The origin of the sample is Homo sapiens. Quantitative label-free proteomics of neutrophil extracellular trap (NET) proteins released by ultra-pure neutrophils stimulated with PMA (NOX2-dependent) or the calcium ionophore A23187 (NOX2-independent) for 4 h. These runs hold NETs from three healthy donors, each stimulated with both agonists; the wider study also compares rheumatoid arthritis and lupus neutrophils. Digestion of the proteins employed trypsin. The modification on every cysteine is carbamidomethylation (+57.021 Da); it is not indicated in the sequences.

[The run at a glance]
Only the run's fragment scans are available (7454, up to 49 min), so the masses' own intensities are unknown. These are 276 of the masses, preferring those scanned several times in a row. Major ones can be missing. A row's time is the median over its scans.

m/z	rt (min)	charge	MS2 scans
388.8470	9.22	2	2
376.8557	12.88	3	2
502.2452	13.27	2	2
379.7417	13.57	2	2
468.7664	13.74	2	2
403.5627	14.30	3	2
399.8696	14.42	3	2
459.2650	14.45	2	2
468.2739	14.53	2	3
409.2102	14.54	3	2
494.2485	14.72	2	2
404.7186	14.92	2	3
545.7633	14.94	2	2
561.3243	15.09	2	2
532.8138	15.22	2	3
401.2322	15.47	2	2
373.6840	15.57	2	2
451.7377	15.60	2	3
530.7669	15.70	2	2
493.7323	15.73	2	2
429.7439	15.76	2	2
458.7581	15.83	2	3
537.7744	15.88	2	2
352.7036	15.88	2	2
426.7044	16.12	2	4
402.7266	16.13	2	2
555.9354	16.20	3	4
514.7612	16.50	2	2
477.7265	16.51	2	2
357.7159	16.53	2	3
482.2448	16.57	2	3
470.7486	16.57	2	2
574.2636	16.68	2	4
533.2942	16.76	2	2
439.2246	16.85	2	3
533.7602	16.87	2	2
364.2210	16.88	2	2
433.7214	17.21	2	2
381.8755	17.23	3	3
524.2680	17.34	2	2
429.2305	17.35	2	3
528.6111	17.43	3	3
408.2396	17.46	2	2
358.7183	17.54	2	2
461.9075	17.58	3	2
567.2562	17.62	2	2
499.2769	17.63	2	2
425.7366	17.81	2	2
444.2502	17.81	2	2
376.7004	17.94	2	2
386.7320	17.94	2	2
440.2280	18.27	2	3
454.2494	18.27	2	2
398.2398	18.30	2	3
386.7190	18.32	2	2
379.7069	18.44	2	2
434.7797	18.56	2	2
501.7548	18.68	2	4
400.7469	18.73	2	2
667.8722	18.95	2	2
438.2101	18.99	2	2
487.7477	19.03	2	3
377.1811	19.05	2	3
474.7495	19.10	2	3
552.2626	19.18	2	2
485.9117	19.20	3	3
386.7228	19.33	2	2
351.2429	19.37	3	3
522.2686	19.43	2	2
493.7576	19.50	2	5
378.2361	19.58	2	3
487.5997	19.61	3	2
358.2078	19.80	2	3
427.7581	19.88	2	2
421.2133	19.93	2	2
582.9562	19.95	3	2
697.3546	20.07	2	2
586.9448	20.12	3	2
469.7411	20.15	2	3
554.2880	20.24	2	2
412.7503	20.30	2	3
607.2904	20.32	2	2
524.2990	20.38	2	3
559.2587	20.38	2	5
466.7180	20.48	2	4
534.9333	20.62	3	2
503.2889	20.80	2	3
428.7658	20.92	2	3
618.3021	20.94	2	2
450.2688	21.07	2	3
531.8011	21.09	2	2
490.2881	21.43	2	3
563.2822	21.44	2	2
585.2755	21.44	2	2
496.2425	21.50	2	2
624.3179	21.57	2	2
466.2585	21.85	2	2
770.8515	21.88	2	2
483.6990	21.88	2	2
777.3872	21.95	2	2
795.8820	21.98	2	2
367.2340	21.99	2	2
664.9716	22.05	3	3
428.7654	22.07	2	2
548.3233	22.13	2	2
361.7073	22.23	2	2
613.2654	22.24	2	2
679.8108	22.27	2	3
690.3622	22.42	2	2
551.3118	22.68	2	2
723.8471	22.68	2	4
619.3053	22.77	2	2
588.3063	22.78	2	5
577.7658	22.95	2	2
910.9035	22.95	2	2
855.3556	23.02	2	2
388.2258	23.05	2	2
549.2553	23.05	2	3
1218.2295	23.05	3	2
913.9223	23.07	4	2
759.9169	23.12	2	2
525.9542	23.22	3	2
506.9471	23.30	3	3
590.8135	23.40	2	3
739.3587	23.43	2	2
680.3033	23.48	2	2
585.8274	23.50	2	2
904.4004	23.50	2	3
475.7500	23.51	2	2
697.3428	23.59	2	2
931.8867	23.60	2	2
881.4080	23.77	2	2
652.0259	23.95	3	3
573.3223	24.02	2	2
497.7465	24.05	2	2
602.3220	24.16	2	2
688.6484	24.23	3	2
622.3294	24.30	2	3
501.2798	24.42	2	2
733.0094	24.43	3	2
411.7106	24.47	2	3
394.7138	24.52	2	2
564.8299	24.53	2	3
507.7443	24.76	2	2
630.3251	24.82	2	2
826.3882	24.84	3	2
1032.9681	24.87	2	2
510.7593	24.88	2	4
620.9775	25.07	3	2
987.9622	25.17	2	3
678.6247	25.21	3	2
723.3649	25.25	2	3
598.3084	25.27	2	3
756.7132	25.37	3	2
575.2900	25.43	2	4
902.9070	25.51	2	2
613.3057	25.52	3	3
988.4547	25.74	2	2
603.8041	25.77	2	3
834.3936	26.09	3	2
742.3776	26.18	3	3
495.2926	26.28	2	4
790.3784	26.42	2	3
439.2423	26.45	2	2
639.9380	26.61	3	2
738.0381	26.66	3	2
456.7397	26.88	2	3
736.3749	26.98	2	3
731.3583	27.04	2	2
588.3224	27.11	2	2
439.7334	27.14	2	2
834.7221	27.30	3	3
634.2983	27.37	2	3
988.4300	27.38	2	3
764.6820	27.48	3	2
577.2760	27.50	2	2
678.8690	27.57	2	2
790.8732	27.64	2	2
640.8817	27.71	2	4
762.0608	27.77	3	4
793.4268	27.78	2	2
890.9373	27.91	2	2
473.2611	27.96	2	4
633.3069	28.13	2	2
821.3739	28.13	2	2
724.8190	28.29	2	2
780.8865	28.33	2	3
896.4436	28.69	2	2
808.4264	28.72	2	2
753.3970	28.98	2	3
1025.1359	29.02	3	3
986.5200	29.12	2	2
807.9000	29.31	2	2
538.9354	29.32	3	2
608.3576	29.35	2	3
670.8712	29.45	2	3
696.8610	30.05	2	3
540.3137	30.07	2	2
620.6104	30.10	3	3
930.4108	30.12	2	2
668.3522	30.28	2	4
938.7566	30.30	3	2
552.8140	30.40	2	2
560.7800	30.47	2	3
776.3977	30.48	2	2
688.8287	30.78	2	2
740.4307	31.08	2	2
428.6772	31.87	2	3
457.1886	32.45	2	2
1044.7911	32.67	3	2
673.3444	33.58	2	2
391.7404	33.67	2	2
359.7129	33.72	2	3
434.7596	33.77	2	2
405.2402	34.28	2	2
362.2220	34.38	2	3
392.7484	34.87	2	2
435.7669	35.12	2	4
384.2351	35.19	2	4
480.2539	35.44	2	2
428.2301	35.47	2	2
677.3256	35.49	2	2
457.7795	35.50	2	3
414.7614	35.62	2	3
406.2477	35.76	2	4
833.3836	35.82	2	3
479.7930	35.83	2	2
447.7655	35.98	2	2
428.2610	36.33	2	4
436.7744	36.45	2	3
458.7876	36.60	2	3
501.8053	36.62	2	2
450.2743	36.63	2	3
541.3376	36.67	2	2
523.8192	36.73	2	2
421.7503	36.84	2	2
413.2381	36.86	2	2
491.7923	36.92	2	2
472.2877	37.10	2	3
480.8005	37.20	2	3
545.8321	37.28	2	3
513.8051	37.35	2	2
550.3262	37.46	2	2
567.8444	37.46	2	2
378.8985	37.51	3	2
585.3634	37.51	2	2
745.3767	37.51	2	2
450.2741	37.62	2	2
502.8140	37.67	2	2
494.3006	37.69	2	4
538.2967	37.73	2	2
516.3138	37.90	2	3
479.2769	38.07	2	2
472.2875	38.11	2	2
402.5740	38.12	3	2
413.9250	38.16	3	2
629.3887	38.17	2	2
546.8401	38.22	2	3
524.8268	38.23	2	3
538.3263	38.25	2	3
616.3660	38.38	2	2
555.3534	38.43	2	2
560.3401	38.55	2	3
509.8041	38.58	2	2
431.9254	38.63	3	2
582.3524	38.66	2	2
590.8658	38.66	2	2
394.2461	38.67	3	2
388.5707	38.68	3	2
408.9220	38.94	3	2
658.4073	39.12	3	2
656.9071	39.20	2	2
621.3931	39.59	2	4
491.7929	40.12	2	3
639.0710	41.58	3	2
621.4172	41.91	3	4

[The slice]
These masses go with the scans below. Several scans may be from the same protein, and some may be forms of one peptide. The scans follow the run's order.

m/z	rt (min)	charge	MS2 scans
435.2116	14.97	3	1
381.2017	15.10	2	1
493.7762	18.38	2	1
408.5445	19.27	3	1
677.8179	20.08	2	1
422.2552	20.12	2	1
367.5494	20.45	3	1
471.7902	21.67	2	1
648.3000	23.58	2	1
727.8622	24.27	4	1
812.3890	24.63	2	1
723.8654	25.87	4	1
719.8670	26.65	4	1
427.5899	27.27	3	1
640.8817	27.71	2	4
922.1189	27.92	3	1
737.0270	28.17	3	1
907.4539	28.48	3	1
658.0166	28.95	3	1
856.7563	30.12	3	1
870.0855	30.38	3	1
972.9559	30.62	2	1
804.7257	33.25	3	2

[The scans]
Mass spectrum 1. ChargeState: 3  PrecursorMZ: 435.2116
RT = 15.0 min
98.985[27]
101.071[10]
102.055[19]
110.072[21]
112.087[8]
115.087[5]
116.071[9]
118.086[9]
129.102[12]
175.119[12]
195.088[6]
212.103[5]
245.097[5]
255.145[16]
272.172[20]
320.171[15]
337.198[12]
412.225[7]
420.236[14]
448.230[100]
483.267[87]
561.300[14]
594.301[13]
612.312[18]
Ions assigned: 448.230 -> b3; 483.267 -> y4; 272.172 -> y2; 102.055 -> imm. E; 612.312 -> y5; 255.145 -> y2-17; 320.171 -> b2; 420.236 -> a3; 594.301 -> y5-18; 175.119 -> y1; 101.071 -> imm. Q; 112.087 -> imm. R-17; 245.097 -> internal PM(+15.99); 212.103 -> internal PN
Likeliest peptide: RYQPM(+15.99)EPNPR
Estimated confidence: probable, 95%
From: Myeloperoxidase (MPO, P05164)

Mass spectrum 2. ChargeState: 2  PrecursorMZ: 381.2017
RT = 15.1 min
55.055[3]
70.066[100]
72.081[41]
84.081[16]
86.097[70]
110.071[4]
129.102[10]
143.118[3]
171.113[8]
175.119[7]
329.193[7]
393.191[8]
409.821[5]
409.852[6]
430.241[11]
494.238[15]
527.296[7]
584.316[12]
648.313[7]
Ions assigned: 70.066 -> imm. P; 86.097 -> imm. L/I; 494.238 -> y4; 584.316 -> y6-64; 430.241 -> y4-64; 171.113 -> b2; 393.191 -> y3; 648.313 -> y6; 329.193 -> y3-64; 175.119 -> y1; 527.296 -> y5-64; 143.118 -> a2
Likeliest peptide: LGPTAM(+15.99)R
Estimated confidence: secure, 99%
From: Myeloperoxidase (MPO, P05164)

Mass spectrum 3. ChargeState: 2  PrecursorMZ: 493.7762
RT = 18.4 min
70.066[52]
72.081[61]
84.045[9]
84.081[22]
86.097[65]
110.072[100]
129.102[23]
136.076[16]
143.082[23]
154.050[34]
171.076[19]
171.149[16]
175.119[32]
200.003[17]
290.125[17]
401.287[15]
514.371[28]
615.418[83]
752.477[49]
Ions assigned: 110.072 -> imm. H; 615.418 -> y5; 86.097 -> imm. L/I; 752.477 -> y6; 175.119 -> y1; 514.371 -> y4; 171.076 -> b2-64; 401.287 -> y3
Likeliest peptide: SM(+15.99)HTLLLR
Estimated confidence: secure, 99%
From: Myeloperoxidase (MPO, P05164)

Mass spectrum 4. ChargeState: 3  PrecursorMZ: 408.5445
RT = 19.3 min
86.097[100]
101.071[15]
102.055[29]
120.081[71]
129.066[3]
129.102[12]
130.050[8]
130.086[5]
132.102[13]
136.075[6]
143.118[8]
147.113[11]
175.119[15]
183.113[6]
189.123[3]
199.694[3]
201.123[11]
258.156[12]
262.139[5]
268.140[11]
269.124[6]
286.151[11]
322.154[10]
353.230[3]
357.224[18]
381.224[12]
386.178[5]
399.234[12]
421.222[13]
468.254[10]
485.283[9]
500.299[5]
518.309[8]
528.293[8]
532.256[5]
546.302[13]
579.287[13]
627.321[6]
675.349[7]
Ions assigned: 86.097 -> imm. L/I; 120.081 -> imm. F; 102.055 -> a1; 357.224 -> y3-64; 101.071 -> imm. Q; 175.119 -> y1; 546.302 -> b4; 421.222 -> y3; 381.224 -> b3-18; 258.156 -> a2; 399.234 -> b3; 268.140 -> b2-18; 286.151 -> b2; 322.154 -> y2; 485.283 -> y4-64; 528.293 -> b4-18; 518.309 -> a4; 675.349 -> b5; 269.124 -> b2-17; 532.256 -> y4-17
Likeliest peptide: ERLFEQVM(+15.99)R
Estimated confidence: secure, 99%
From: Myeloperoxidase (MPO, P05164)

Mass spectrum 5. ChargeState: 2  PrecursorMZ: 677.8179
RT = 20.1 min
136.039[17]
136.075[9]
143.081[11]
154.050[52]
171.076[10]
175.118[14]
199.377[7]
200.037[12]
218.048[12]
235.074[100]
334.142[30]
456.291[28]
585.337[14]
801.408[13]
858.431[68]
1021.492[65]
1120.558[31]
Ions assigned: 235.074 -> b2; 858.431 -> y8; 1021.492 -> y9; 1120.558 -> y10; 334.142 -> b3; 456.291 -> y4; 585.337 -> y5; 175.118 -> y1; 801.408 -> y7; 171.076 -> b2-64; 136.075 -> imm. Y
Likeliest peptide: SM(+15.99)VYGSEEPLAR
Estimated confidence: secure, 99%
From: Myeloperoxidase (MPO, P05164)

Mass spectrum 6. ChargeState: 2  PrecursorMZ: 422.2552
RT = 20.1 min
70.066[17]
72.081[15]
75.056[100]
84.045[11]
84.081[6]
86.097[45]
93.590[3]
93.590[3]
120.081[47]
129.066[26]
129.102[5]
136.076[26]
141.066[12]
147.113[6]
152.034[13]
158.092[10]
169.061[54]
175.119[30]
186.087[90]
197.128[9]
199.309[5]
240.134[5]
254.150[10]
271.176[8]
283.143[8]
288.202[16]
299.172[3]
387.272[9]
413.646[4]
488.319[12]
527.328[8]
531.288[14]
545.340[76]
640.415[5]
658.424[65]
Ions assigned: 186.087 -> b2; 545.340 -> y5; 658.424 -> y6; 169.061 -> b2-17; 86.097 -> imm. L/I; 175.119 -> y1; 288.202 -> y2; 72.081 -> imm. V; 488.319 -> y4; 84.045 -> imm. Q-17; 158.092 -> a2; 387.272 -> y3; 271.176 -> a3; 527.328 -> y5-18; 640.415 -> y6-18; 299.172 -> b3
Likeliest peptide: GQLGTVLR
Estimated confidence: secure, 99%
From: Myeloperoxidase (MPO, P05164)

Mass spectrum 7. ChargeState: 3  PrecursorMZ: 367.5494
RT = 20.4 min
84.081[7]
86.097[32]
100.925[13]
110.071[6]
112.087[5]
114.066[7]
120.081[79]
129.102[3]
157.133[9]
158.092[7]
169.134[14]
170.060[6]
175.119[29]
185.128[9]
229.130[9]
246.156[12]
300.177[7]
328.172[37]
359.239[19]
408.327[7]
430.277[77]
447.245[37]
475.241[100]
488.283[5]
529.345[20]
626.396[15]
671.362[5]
Ions assigned: 475.241 -> b4; 120.081 -> imm. F; 430.277 -> y4; 447.245 -> a4; 328.172 -> b3; 86.097 -> imm. L/I; 175.119 -> y1; 529.345 -> y5; 359.239 -> y3; 626.396 -> y6; 246.156 -> y2; 157.133 -> internal AL-28; 229.130 -> y2-17; 185.128 -> internal AL; 158.092 -> y1-17; 300.177 -> a3; 671.362 -> b6; 112.087 -> imm. R-17
Likeliest peptide: RNGFPVALAR
Estimated confidence: secure, 99%
From: Myeloperoxidase (MPO, P05164)

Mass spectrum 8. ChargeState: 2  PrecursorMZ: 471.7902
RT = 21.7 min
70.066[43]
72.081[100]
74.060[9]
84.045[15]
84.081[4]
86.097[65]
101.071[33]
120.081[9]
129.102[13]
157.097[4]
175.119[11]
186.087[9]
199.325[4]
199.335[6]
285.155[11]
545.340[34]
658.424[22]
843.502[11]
Against scan 6, the neutral mass is about 99.07 Da heavier. Recurring here: scan 6's y1, y5 and y6. Moved by the same mass: scan 6's b2 to 285.155 (b3 here).
Ions assigned: 72.081 -> imm. V; 86.097 -> imm. L/I; 545.340 -> y5; 101.071 -> imm. Q; 658.424 -> y6; 84.045 -> imm. Q-17; 129.102 -> a2; 285.155 -> b3; 843.502 -> y8; 175.119 -> y1; 74.060 -> imm. T; 186.087 -> internal GQ; 157.097 -> b2
Likeliest peptide: VGQLGTVLR
Estimated confidence: secure, 99%
From: Myeloperoxidase (MPO, P05164)

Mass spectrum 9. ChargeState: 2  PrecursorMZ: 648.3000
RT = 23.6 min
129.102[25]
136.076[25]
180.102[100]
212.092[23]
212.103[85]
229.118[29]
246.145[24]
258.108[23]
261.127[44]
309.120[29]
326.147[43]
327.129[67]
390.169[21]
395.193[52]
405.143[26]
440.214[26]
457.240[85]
Ions assigned: 457.240 -> y4; 261.127 -> b2; 326.147 -> internal PNN; 229.118 -> y2-17; 440.214 -> y4-17; 405.143 -> internal M(+15.99)EQ; 136.076 -> imm. Y; 246.145 -> y2; 390.169 -> b3
Likeliest peptide: LM(+15.99)EQYGTPNNI
Estimated confidence: probable, 90%
From: Myeloperoxidase (MPO, P05164)

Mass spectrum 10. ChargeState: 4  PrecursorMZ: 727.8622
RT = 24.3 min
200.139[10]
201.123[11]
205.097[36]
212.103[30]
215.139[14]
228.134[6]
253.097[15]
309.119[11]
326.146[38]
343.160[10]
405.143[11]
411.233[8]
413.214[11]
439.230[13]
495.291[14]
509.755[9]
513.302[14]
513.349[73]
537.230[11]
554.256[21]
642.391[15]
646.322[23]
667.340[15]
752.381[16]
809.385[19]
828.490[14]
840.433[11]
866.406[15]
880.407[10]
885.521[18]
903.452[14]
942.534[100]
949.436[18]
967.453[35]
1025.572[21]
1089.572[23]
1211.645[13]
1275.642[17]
Ions assigned: 942.534 -> y9; 513.349 -> y4; 326.146 -> internal PNN; 967.453 -> b8; 212.103 -> internal PN; 646.322 -> b5; 1089.572 -> y10; 1025.572 -> y10-64; 554.256 -> internal PNNID; 809.385 -> b6; 949.436 -> b8-18; 885.521 -> y8; 1275.642 -> y11; 752.381 -> y13(2+); 667.340 -> internal PNNIDI; 866.406 -> b7; 642.391 -> y5; 828.490 -> y7; 903.452 -> b8-64; 439.230 -> internal PNNI; 1211.645 -> y11-64; 405.143 -> internal M(+15.99)EQ; 343.160 -> internal NID; 200.139 -> y3-17(2+); 228.134 -> internal NI
Likeliest peptide: KLM(+15.99)EQYGTPNNIDIWM(+15.99)GGVSEPLKR
Estimated confidence: secure, 99%
From: Myeloperoxidase (MPO, P05164)

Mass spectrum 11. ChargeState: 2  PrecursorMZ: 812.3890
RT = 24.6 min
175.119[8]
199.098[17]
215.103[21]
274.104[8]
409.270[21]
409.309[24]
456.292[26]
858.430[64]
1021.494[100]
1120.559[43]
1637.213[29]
Against scan 5, this peptide measures about 269.14 Da heavier. Recurring here: that scan's y1, y4, y8, y9 and y10.
Ions assigned: 1021.494 -> y9; 858.430 -> y8; 1120.559 -> y10; 456.292 -> y4; 215.103 -> b2; 274.104 -> internal DAS; 175.119 -> y1
Likeliest peptide: VDASMVYGSEEPLAR
Estimated confidence: probable, 90%
From: Myeloperoxidase (MPO, P05164)

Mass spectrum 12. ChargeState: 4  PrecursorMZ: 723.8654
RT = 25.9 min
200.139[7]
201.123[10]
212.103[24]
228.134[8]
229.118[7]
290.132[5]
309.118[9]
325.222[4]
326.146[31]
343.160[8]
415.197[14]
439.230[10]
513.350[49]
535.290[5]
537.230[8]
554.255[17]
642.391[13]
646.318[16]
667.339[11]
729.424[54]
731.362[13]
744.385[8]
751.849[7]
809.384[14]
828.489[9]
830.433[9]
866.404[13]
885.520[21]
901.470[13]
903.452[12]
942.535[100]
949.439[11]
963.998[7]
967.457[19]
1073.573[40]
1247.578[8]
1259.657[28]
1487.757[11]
Relative to scan 10, this peptide measures about 15.99 Da lighter. Shared peaks include scan 10's b6, b7, b8, y4, y5, y7, y8 and y9. Moved by the same mass, divided by the ion's charge: that scan's y10 to 1073.573, y11 to 1259.657, y13(2+) to 744.385.
Ions assigned: 942.535 -> y9; 729.424 -> y6; 513.350 -> y4; 1073.573 -> y10; 326.146 -> internal PNN; 1259.657 -> y11; 212.103 -> internal PN; 885.520 -> y8; 967.457 -> b8; 554.255 -> internal PNNID; 646.318 -> b5; 415.197 -> internal DIW; 809.384 -> b6; 866.404 -> b7; 642.391 -> y5; 903.452 -> b8-64; 1487.757 -> y13; 667.339 -> internal PNNIDI; 949.439 -> b8-18; 201.123 -> internal ID-28; 439.230 -> internal PNNI; 828.489 -> y7; 744.385 -> y13(2+); 343.160 -> internal NID; 228.134 -> internal NI; 200.139 -> y3-17(2+); 229.118 -> internal ID; 751.849 -> b13-18(2+); 325.222 -> b3-64
Likeliest peptide: KLM(+15.99)EQYGTPNNIDIWMGGVSEPLKR
Estimated confidence: secure, 99%
From: Myeloperoxidase (MPO, P05164)
Probable co-eluting peptide: VVWCAVGEQELR/2 at m/z 723.36, with 731.362 -> y6; 830.433 -> y7; 901.470 -> y8; 1247.578 -> y10

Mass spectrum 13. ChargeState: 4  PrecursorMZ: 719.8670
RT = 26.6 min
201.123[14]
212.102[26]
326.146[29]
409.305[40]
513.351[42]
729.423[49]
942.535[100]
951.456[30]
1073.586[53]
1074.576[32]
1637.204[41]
Relative to scan 12, this peptide measures about 15.99 Da lighter. Shared peaks include that scan's y4, y6, y9 and y10. Moved by the same mass: scan 12's b8 to 951.456.
Ions assigned: 942.535 -> y9; 1073.586 -> y10; 729.423 -> y6; 513.351 -> y4; 951.456 -> b8; 326.146 -> internal PNN; 212.102 -> internal PN
Likeliest peptide: KLMEQYGTPNNIDIWMGGVSEPLKR
Estimated confidence: uncertain, 60%
From: Myeloperoxidase (MPO, P05164), if the peptide is right

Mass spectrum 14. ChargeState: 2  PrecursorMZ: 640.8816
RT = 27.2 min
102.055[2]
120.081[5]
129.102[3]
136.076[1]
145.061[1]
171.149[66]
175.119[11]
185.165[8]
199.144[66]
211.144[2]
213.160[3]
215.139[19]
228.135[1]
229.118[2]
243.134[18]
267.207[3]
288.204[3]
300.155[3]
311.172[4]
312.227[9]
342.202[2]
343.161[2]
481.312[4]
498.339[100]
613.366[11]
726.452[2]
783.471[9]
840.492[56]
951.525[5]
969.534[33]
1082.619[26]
Ions assigned: 498.339 -> y4; 199.144 -> b2; 171.149 -> a2; 840.492 -> y8; 969.534 -> y9; 1082.619 -> y10; 215.139 -> internal LE-28; 243.134 -> internal LE; 175.119 -> y1; 613.366 -> y5; 312.227 -> b3; 783.471 -> y7; 185.165 -> internal VL-28; 951.525 -> y9-18; 481.312 -> y4-17; 300.155 -> internal LEG; 213.160 -> internal VL; 288.204 -> y2; 726.452 -> y6; 211.144 -> internal PI; 102.055 -> imm. E; 343.161 -> internal GGID; 342.202 -> internal VLE; 229.118 -> internal ID; 228.135 -> internal GGI
Likeliest peptide: VVLEGGIDPILR
Estimated confidence: secure, 99%
From: Myeloperoxidase (MPO, P05164)

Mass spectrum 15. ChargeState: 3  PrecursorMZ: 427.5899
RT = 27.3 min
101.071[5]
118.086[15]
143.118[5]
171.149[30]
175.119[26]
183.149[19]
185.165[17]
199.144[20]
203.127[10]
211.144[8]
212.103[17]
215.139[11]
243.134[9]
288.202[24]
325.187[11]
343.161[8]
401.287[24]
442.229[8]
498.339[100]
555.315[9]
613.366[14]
The same neutral mass as scan 14, in a different charge state and at about the same time. Recurring here: scan 14's b2, y1, y2, y4 and y5.
Ions assigned: 498.339 -> y4; 171.149 -> a2; 175.119 -> y1; 288.202 -> y2; 401.287 -> y3; 199.144 -> b2; 183.149 -> internal PI-28; 613.366 -> y5; 215.139 -> internal LE-28; 555.315 -> b6; 243.134 -> internal LE; 211.144 -> internal PI; 343.161 -> internal GGID
Likeliest peptide: VVLEGGIDPILR
Estimated confidence: secure, 99%
From: Myeloperoxidase (MPO, P05164)

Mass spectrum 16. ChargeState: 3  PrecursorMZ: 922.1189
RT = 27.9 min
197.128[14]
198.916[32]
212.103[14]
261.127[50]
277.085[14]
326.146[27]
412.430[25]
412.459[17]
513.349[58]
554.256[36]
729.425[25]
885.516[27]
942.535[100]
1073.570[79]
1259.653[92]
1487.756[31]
Relative to scan 12, this peptide measures about 128.10 Da lighter. The peaks in common include that scan's y4, y6, y8, y9, y10, y11 and y13.
Ions assigned: 942.535 -> y9; 1259.653 -> y11; 1073.570 -> y10; 513.349 -> y4; 261.127 -> b2; 554.256 -> internal PNNID; 1487.756 -> y13; 326.146 -> internal PNN; 885.516 -> y8; 729.425 -> y6; 277.085 -> internal M(+15.99)E; 212.103 -> internal PN; 197.128 -> b2-64
Likeliest peptide: LM(+15.99)EQYGTPNNIDIWMGGVSEPLKR
Estimated confidence: probable, 90%
From: Myeloperoxidase (MPO, P05164)

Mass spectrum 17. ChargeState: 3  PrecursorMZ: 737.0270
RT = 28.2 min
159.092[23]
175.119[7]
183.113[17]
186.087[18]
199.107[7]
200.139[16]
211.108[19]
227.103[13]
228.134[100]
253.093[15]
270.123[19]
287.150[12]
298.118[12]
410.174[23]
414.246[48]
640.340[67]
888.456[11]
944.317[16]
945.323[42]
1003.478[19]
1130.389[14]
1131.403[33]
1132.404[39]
Ions assigned: 640.340 -> y6; 414.246 -> y4; 159.092 -> imm. W; 1003.478 -> y9; 298.118 -> b2-17; 287.150 -> a2; 888.456 -> y8; 175.119 -> y1
Likeliest peptide: QWGQLLDHDLDFTPEPAAR
Estimated confidence: probable, 90%
From: Myeloperoxidase (MPO, P05164)

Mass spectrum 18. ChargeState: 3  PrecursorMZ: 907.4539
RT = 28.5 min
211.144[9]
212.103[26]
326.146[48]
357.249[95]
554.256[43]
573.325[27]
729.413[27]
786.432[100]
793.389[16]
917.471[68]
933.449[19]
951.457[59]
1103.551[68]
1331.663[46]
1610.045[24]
Ions assigned: 786.432 -> y8; 357.249 -> y3; 917.471 -> y9; 1103.551 -> y10; 951.457 -> b8; 326.146 -> internal PNN; 1331.663 -> y12; 554.256 -> internal PNNID; 573.325 -> y5; 729.413 -> y7; 212.103 -> internal PN; 933.449 -> b8-18; 793.389 -> b6; 211.144 -> internal PL
Likeliest peptide: KLMEQYGTPNNIDIWMGGVSEPLK
Estimated confidence: probable, 90%
From: Myeloperoxidase (MPO, P05164)

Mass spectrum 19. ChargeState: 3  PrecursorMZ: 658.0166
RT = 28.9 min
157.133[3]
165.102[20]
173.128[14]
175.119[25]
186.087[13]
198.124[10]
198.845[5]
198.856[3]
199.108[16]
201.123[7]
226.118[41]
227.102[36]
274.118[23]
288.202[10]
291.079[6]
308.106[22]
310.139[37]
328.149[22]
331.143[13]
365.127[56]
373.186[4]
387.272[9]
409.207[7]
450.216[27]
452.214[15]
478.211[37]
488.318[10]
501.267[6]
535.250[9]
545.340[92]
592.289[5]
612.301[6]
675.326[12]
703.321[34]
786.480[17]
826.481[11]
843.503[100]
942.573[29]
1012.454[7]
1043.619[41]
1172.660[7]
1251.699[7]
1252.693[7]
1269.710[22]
Against scan 8, the neutral mass is about 1029.46 Da heavier. Shared peaks include scan 8's y1, y5 and y8.
Ions assigned: 843.503 -> y8; 545.340 -> y5; 365.127 -> b3; 1043.619 -> y10; 226.118 -> internal PQ; 310.139 -> internal PET-18; 478.211 -> b4; 227.102 -> internal PE; 703.321 -> b6; 942.573 -> y9; 450.216 -> a4; 175.119 -> y1; 1269.710 -> y12; 308.106 -> b2; 328.149 -> internal PET; 786.480 -> y7; 199.108 -> internal PE-28; 452.214 -> internal PQPE; 173.128 -> internal TV-28; 186.087 -> internal GQ; 331.143 -> internal CGL; 675.326 -> a6; 826.481 -> y8-17; 488.318 -> y4; 288.202 -> y2; 198.124 -> internal PQ-28; 387.272 -> y3; 201.123 -> internal TV; 1252.693 -> y12-17; 1251.699 -> y12-18; 1012.454 -> b9-18; 1172.660 -> y11; 612.301 -> internal PETVGQ
Likeliest peptide: FCGLPQPETVGQLGTVLR
Estimated confidence: secure, 99%
From: Myeloperoxidase (MPO, P05164)

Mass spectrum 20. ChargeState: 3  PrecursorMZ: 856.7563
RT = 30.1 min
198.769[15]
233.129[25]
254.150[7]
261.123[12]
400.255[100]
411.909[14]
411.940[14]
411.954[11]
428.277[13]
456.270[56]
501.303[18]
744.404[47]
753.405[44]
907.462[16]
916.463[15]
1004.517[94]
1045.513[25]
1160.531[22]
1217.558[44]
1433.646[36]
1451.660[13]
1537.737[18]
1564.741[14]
Ions assigned: 400.255 -> y4; 1004.517 -> y9; 456.270 -> b3; 744.404 -> y7; 1217.558 -> b10; 753.405 -> b6; 1433.646 -> b12-18; 233.129 -> internal PY-28; 1045.513 -> b8; 1160.531 -> b9; 501.303 -> y5; 907.462 -> y8; 916.463 -> b7; 1564.741 -> b13; 428.277 -> a3; 1451.660 -> b12; 261.123 -> internal PY; 254.150 -> internal PGV
Likeliest peptide: RWLPAEYEDGFSLPYGWTPGVK
Estimated confidence: secure, 99%
From: Myeloperoxidase (MPO, P05164)

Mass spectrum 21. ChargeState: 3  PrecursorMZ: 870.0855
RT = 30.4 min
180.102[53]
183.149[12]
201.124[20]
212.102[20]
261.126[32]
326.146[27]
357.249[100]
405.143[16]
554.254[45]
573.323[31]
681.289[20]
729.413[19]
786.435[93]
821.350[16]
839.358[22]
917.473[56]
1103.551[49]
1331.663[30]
Compared with scan 16, this peptide measures about 156.10 Da lighter. Shared peaks include scan 16's b2. Moved by the same mass: that scan's y4 to 357.249 (y3 here), y6 to 573.323 (y5 here), y8 to 729.413 (y7 here), y9 to 786.435 (y8 here), y10 to 917.473 (y9 here).
Ions assigned: 357.249 -> y3; 786.435 -> y8; 917.473 -> y9; 1103.551 -> y10; 554.254 -> internal PNNID; 261.126 -> b2; 573.323 -> y5; 1331.663 -> y12; 326.146 -> internal PNN; 839.358 -> b7; 681.289 -> b5; 212.102 -> internal PN; 729.413 -> y7; 405.143 -> internal M(+15.99)EQ; 821.350 -> b7-18
Likeliest peptide: LM(+15.99)EQYGTPNNIDIWMGGVSEPLK
Estimated confidence: probable, 90%
From: Myeloperoxidase (MPO, P05164)

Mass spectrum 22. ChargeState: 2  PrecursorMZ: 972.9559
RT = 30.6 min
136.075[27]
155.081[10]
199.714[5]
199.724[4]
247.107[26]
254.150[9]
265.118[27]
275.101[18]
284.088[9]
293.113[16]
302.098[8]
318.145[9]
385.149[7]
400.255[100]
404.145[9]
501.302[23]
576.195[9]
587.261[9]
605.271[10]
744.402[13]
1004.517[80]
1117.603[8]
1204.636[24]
Relative to scan 20, the neutral mass is about 623.35 Da lighter. The peaks in common include that scan's y4, y5, y7 and y9. Moved by the same mass: that scan's b7 to 293.113 (b2 here).
Ions assigned: 400.255 -> y4; 1004.517 -> y9; 265.118 -> a2; 136.075 -> imm. Y; 1204.636 -> y11; 501.302 -> y5; 275.101 -> b2-18; 293.113 -> b2; 744.402 -> y7; 605.271 -> internal PYGWT; 155.081 -> internal PG; 404.145 -> b3-18; 318.145 -> internal PYG; 284.088 -> internal EDG-18; 254.150 -> internal PGV; 576.195 -> b5-18; 302.098 -> internal EDG; 1117.603 -> y10
Likeliest peptide: EYEDGFSLPYGWTPGVK
Estimated confidence: probable, 90%
From: Myeloperoxidase (MPO, P05164)

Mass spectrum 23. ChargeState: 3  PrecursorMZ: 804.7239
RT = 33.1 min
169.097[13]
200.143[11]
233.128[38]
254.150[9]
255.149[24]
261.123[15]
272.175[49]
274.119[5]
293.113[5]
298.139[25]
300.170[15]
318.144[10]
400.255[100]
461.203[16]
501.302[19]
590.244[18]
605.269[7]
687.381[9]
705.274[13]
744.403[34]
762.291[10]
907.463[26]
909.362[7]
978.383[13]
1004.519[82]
Compared with scan 20, the neutral mass is about 156.10 Da lighter. The peaks in common include that scan's y4, y5, y7, y8 and y9. Moved by the same mass: scan 20's b3 to 300.170 (b2 here).
Ions assigned: 400.255 -> y4; 1004.519 -> y9; 272.175 -> a2; 233.128 -> internal PY-28; 744.403 -> y7; 907.463 -> y8; 298.139 -> internal PAE; 501.302 -> y5; 590.244 -> internal PAEYE; 461.203 -> internal PAEY; 300.170 -> b2; 261.123 -> internal PY; 705.274 -> internal PAEYED; 169.097 -> internal PA; 318.144 -> internal PYG; 254.150 -> internal PGV; 687.381 -> y6; 605.269 -> internal PYGWT; 293.113 -> internal EY
Likeliest peptide: WLPAEYEDGFSLPYGWTPGVK
Estimated confidence: probable, 90%
From: Myeloperoxidase (MPO, P05164)

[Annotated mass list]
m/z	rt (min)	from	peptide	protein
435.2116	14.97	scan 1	RYQPM(+15.99)EPNPR	MPO
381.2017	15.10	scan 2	LGPTAM(+15.99)R	MPO
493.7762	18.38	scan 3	SM(+15.99)HTLLLR	MPO
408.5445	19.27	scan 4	ERLFEQVM(+15.99)R	MPO
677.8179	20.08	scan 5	SM(+15.99)VYGSEEPLAR	MPO
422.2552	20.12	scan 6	GQLGTVLR	MPO
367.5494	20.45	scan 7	RNGFPVALAR	MPO
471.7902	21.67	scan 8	VGQLGTVLR	MPO
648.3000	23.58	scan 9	LM(+15.99)EQYGTPNNI	MPO
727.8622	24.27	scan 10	KLM(+15.99)EQYGTPNNIDIWM(+15.99)GGVSEPLKR	MPO
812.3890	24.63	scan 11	VDASMVYGSEEPLAR	MPO
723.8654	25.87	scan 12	KLM(+15.99)EQYGTPNNIDIWMGGVSEPLKR	MPO
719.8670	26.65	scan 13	KLMEQYGTPNNIDIWMGGVSEPLKR (uncertain)	MPO, if the peptide is right
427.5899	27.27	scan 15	VVLEGGIDPILR	MPO
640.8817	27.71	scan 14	VVLEGGIDPILR	MPO
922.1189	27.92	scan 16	LM(+15.99)EQYGTPNNIDIWMGGVSEPLKR	MPO
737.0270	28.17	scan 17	QWGQLLDHDLDFTPEPAAR	MPO
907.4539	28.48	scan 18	KLMEQYGTPNNIDIWMGGVSEPLK	MPO
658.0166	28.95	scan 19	FCGLPQPETVGQLGTVLR	MPO
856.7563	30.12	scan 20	RWLPAEYEDGFSLPYGWTPGVK	MPO
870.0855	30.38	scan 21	LM(+15.99)EQYGTPNNIDIWMGGVSEPLK	MPO
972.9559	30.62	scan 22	EYEDGFSLPYGWTPGVK	MPO
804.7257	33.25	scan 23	WLPAEYEDGFSLPYGWTPGVK	MPO

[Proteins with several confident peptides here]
- Scans 1, 2, 3, 4, 5, 6, 7, 8, 9, 10, 11, 12, 14, 15, 16, 17, 18, 19, 20, 21, 22 and 23: 20 peptides of Myeloperoxidase (MPO, P05164). These scans cover residues 197-228, 254-272, 337-351, 414-421, 467-473, 515-524, 537-548, 570-578, 605-622 and 629-653 of its 745 residues. Scan 13 may belong here too.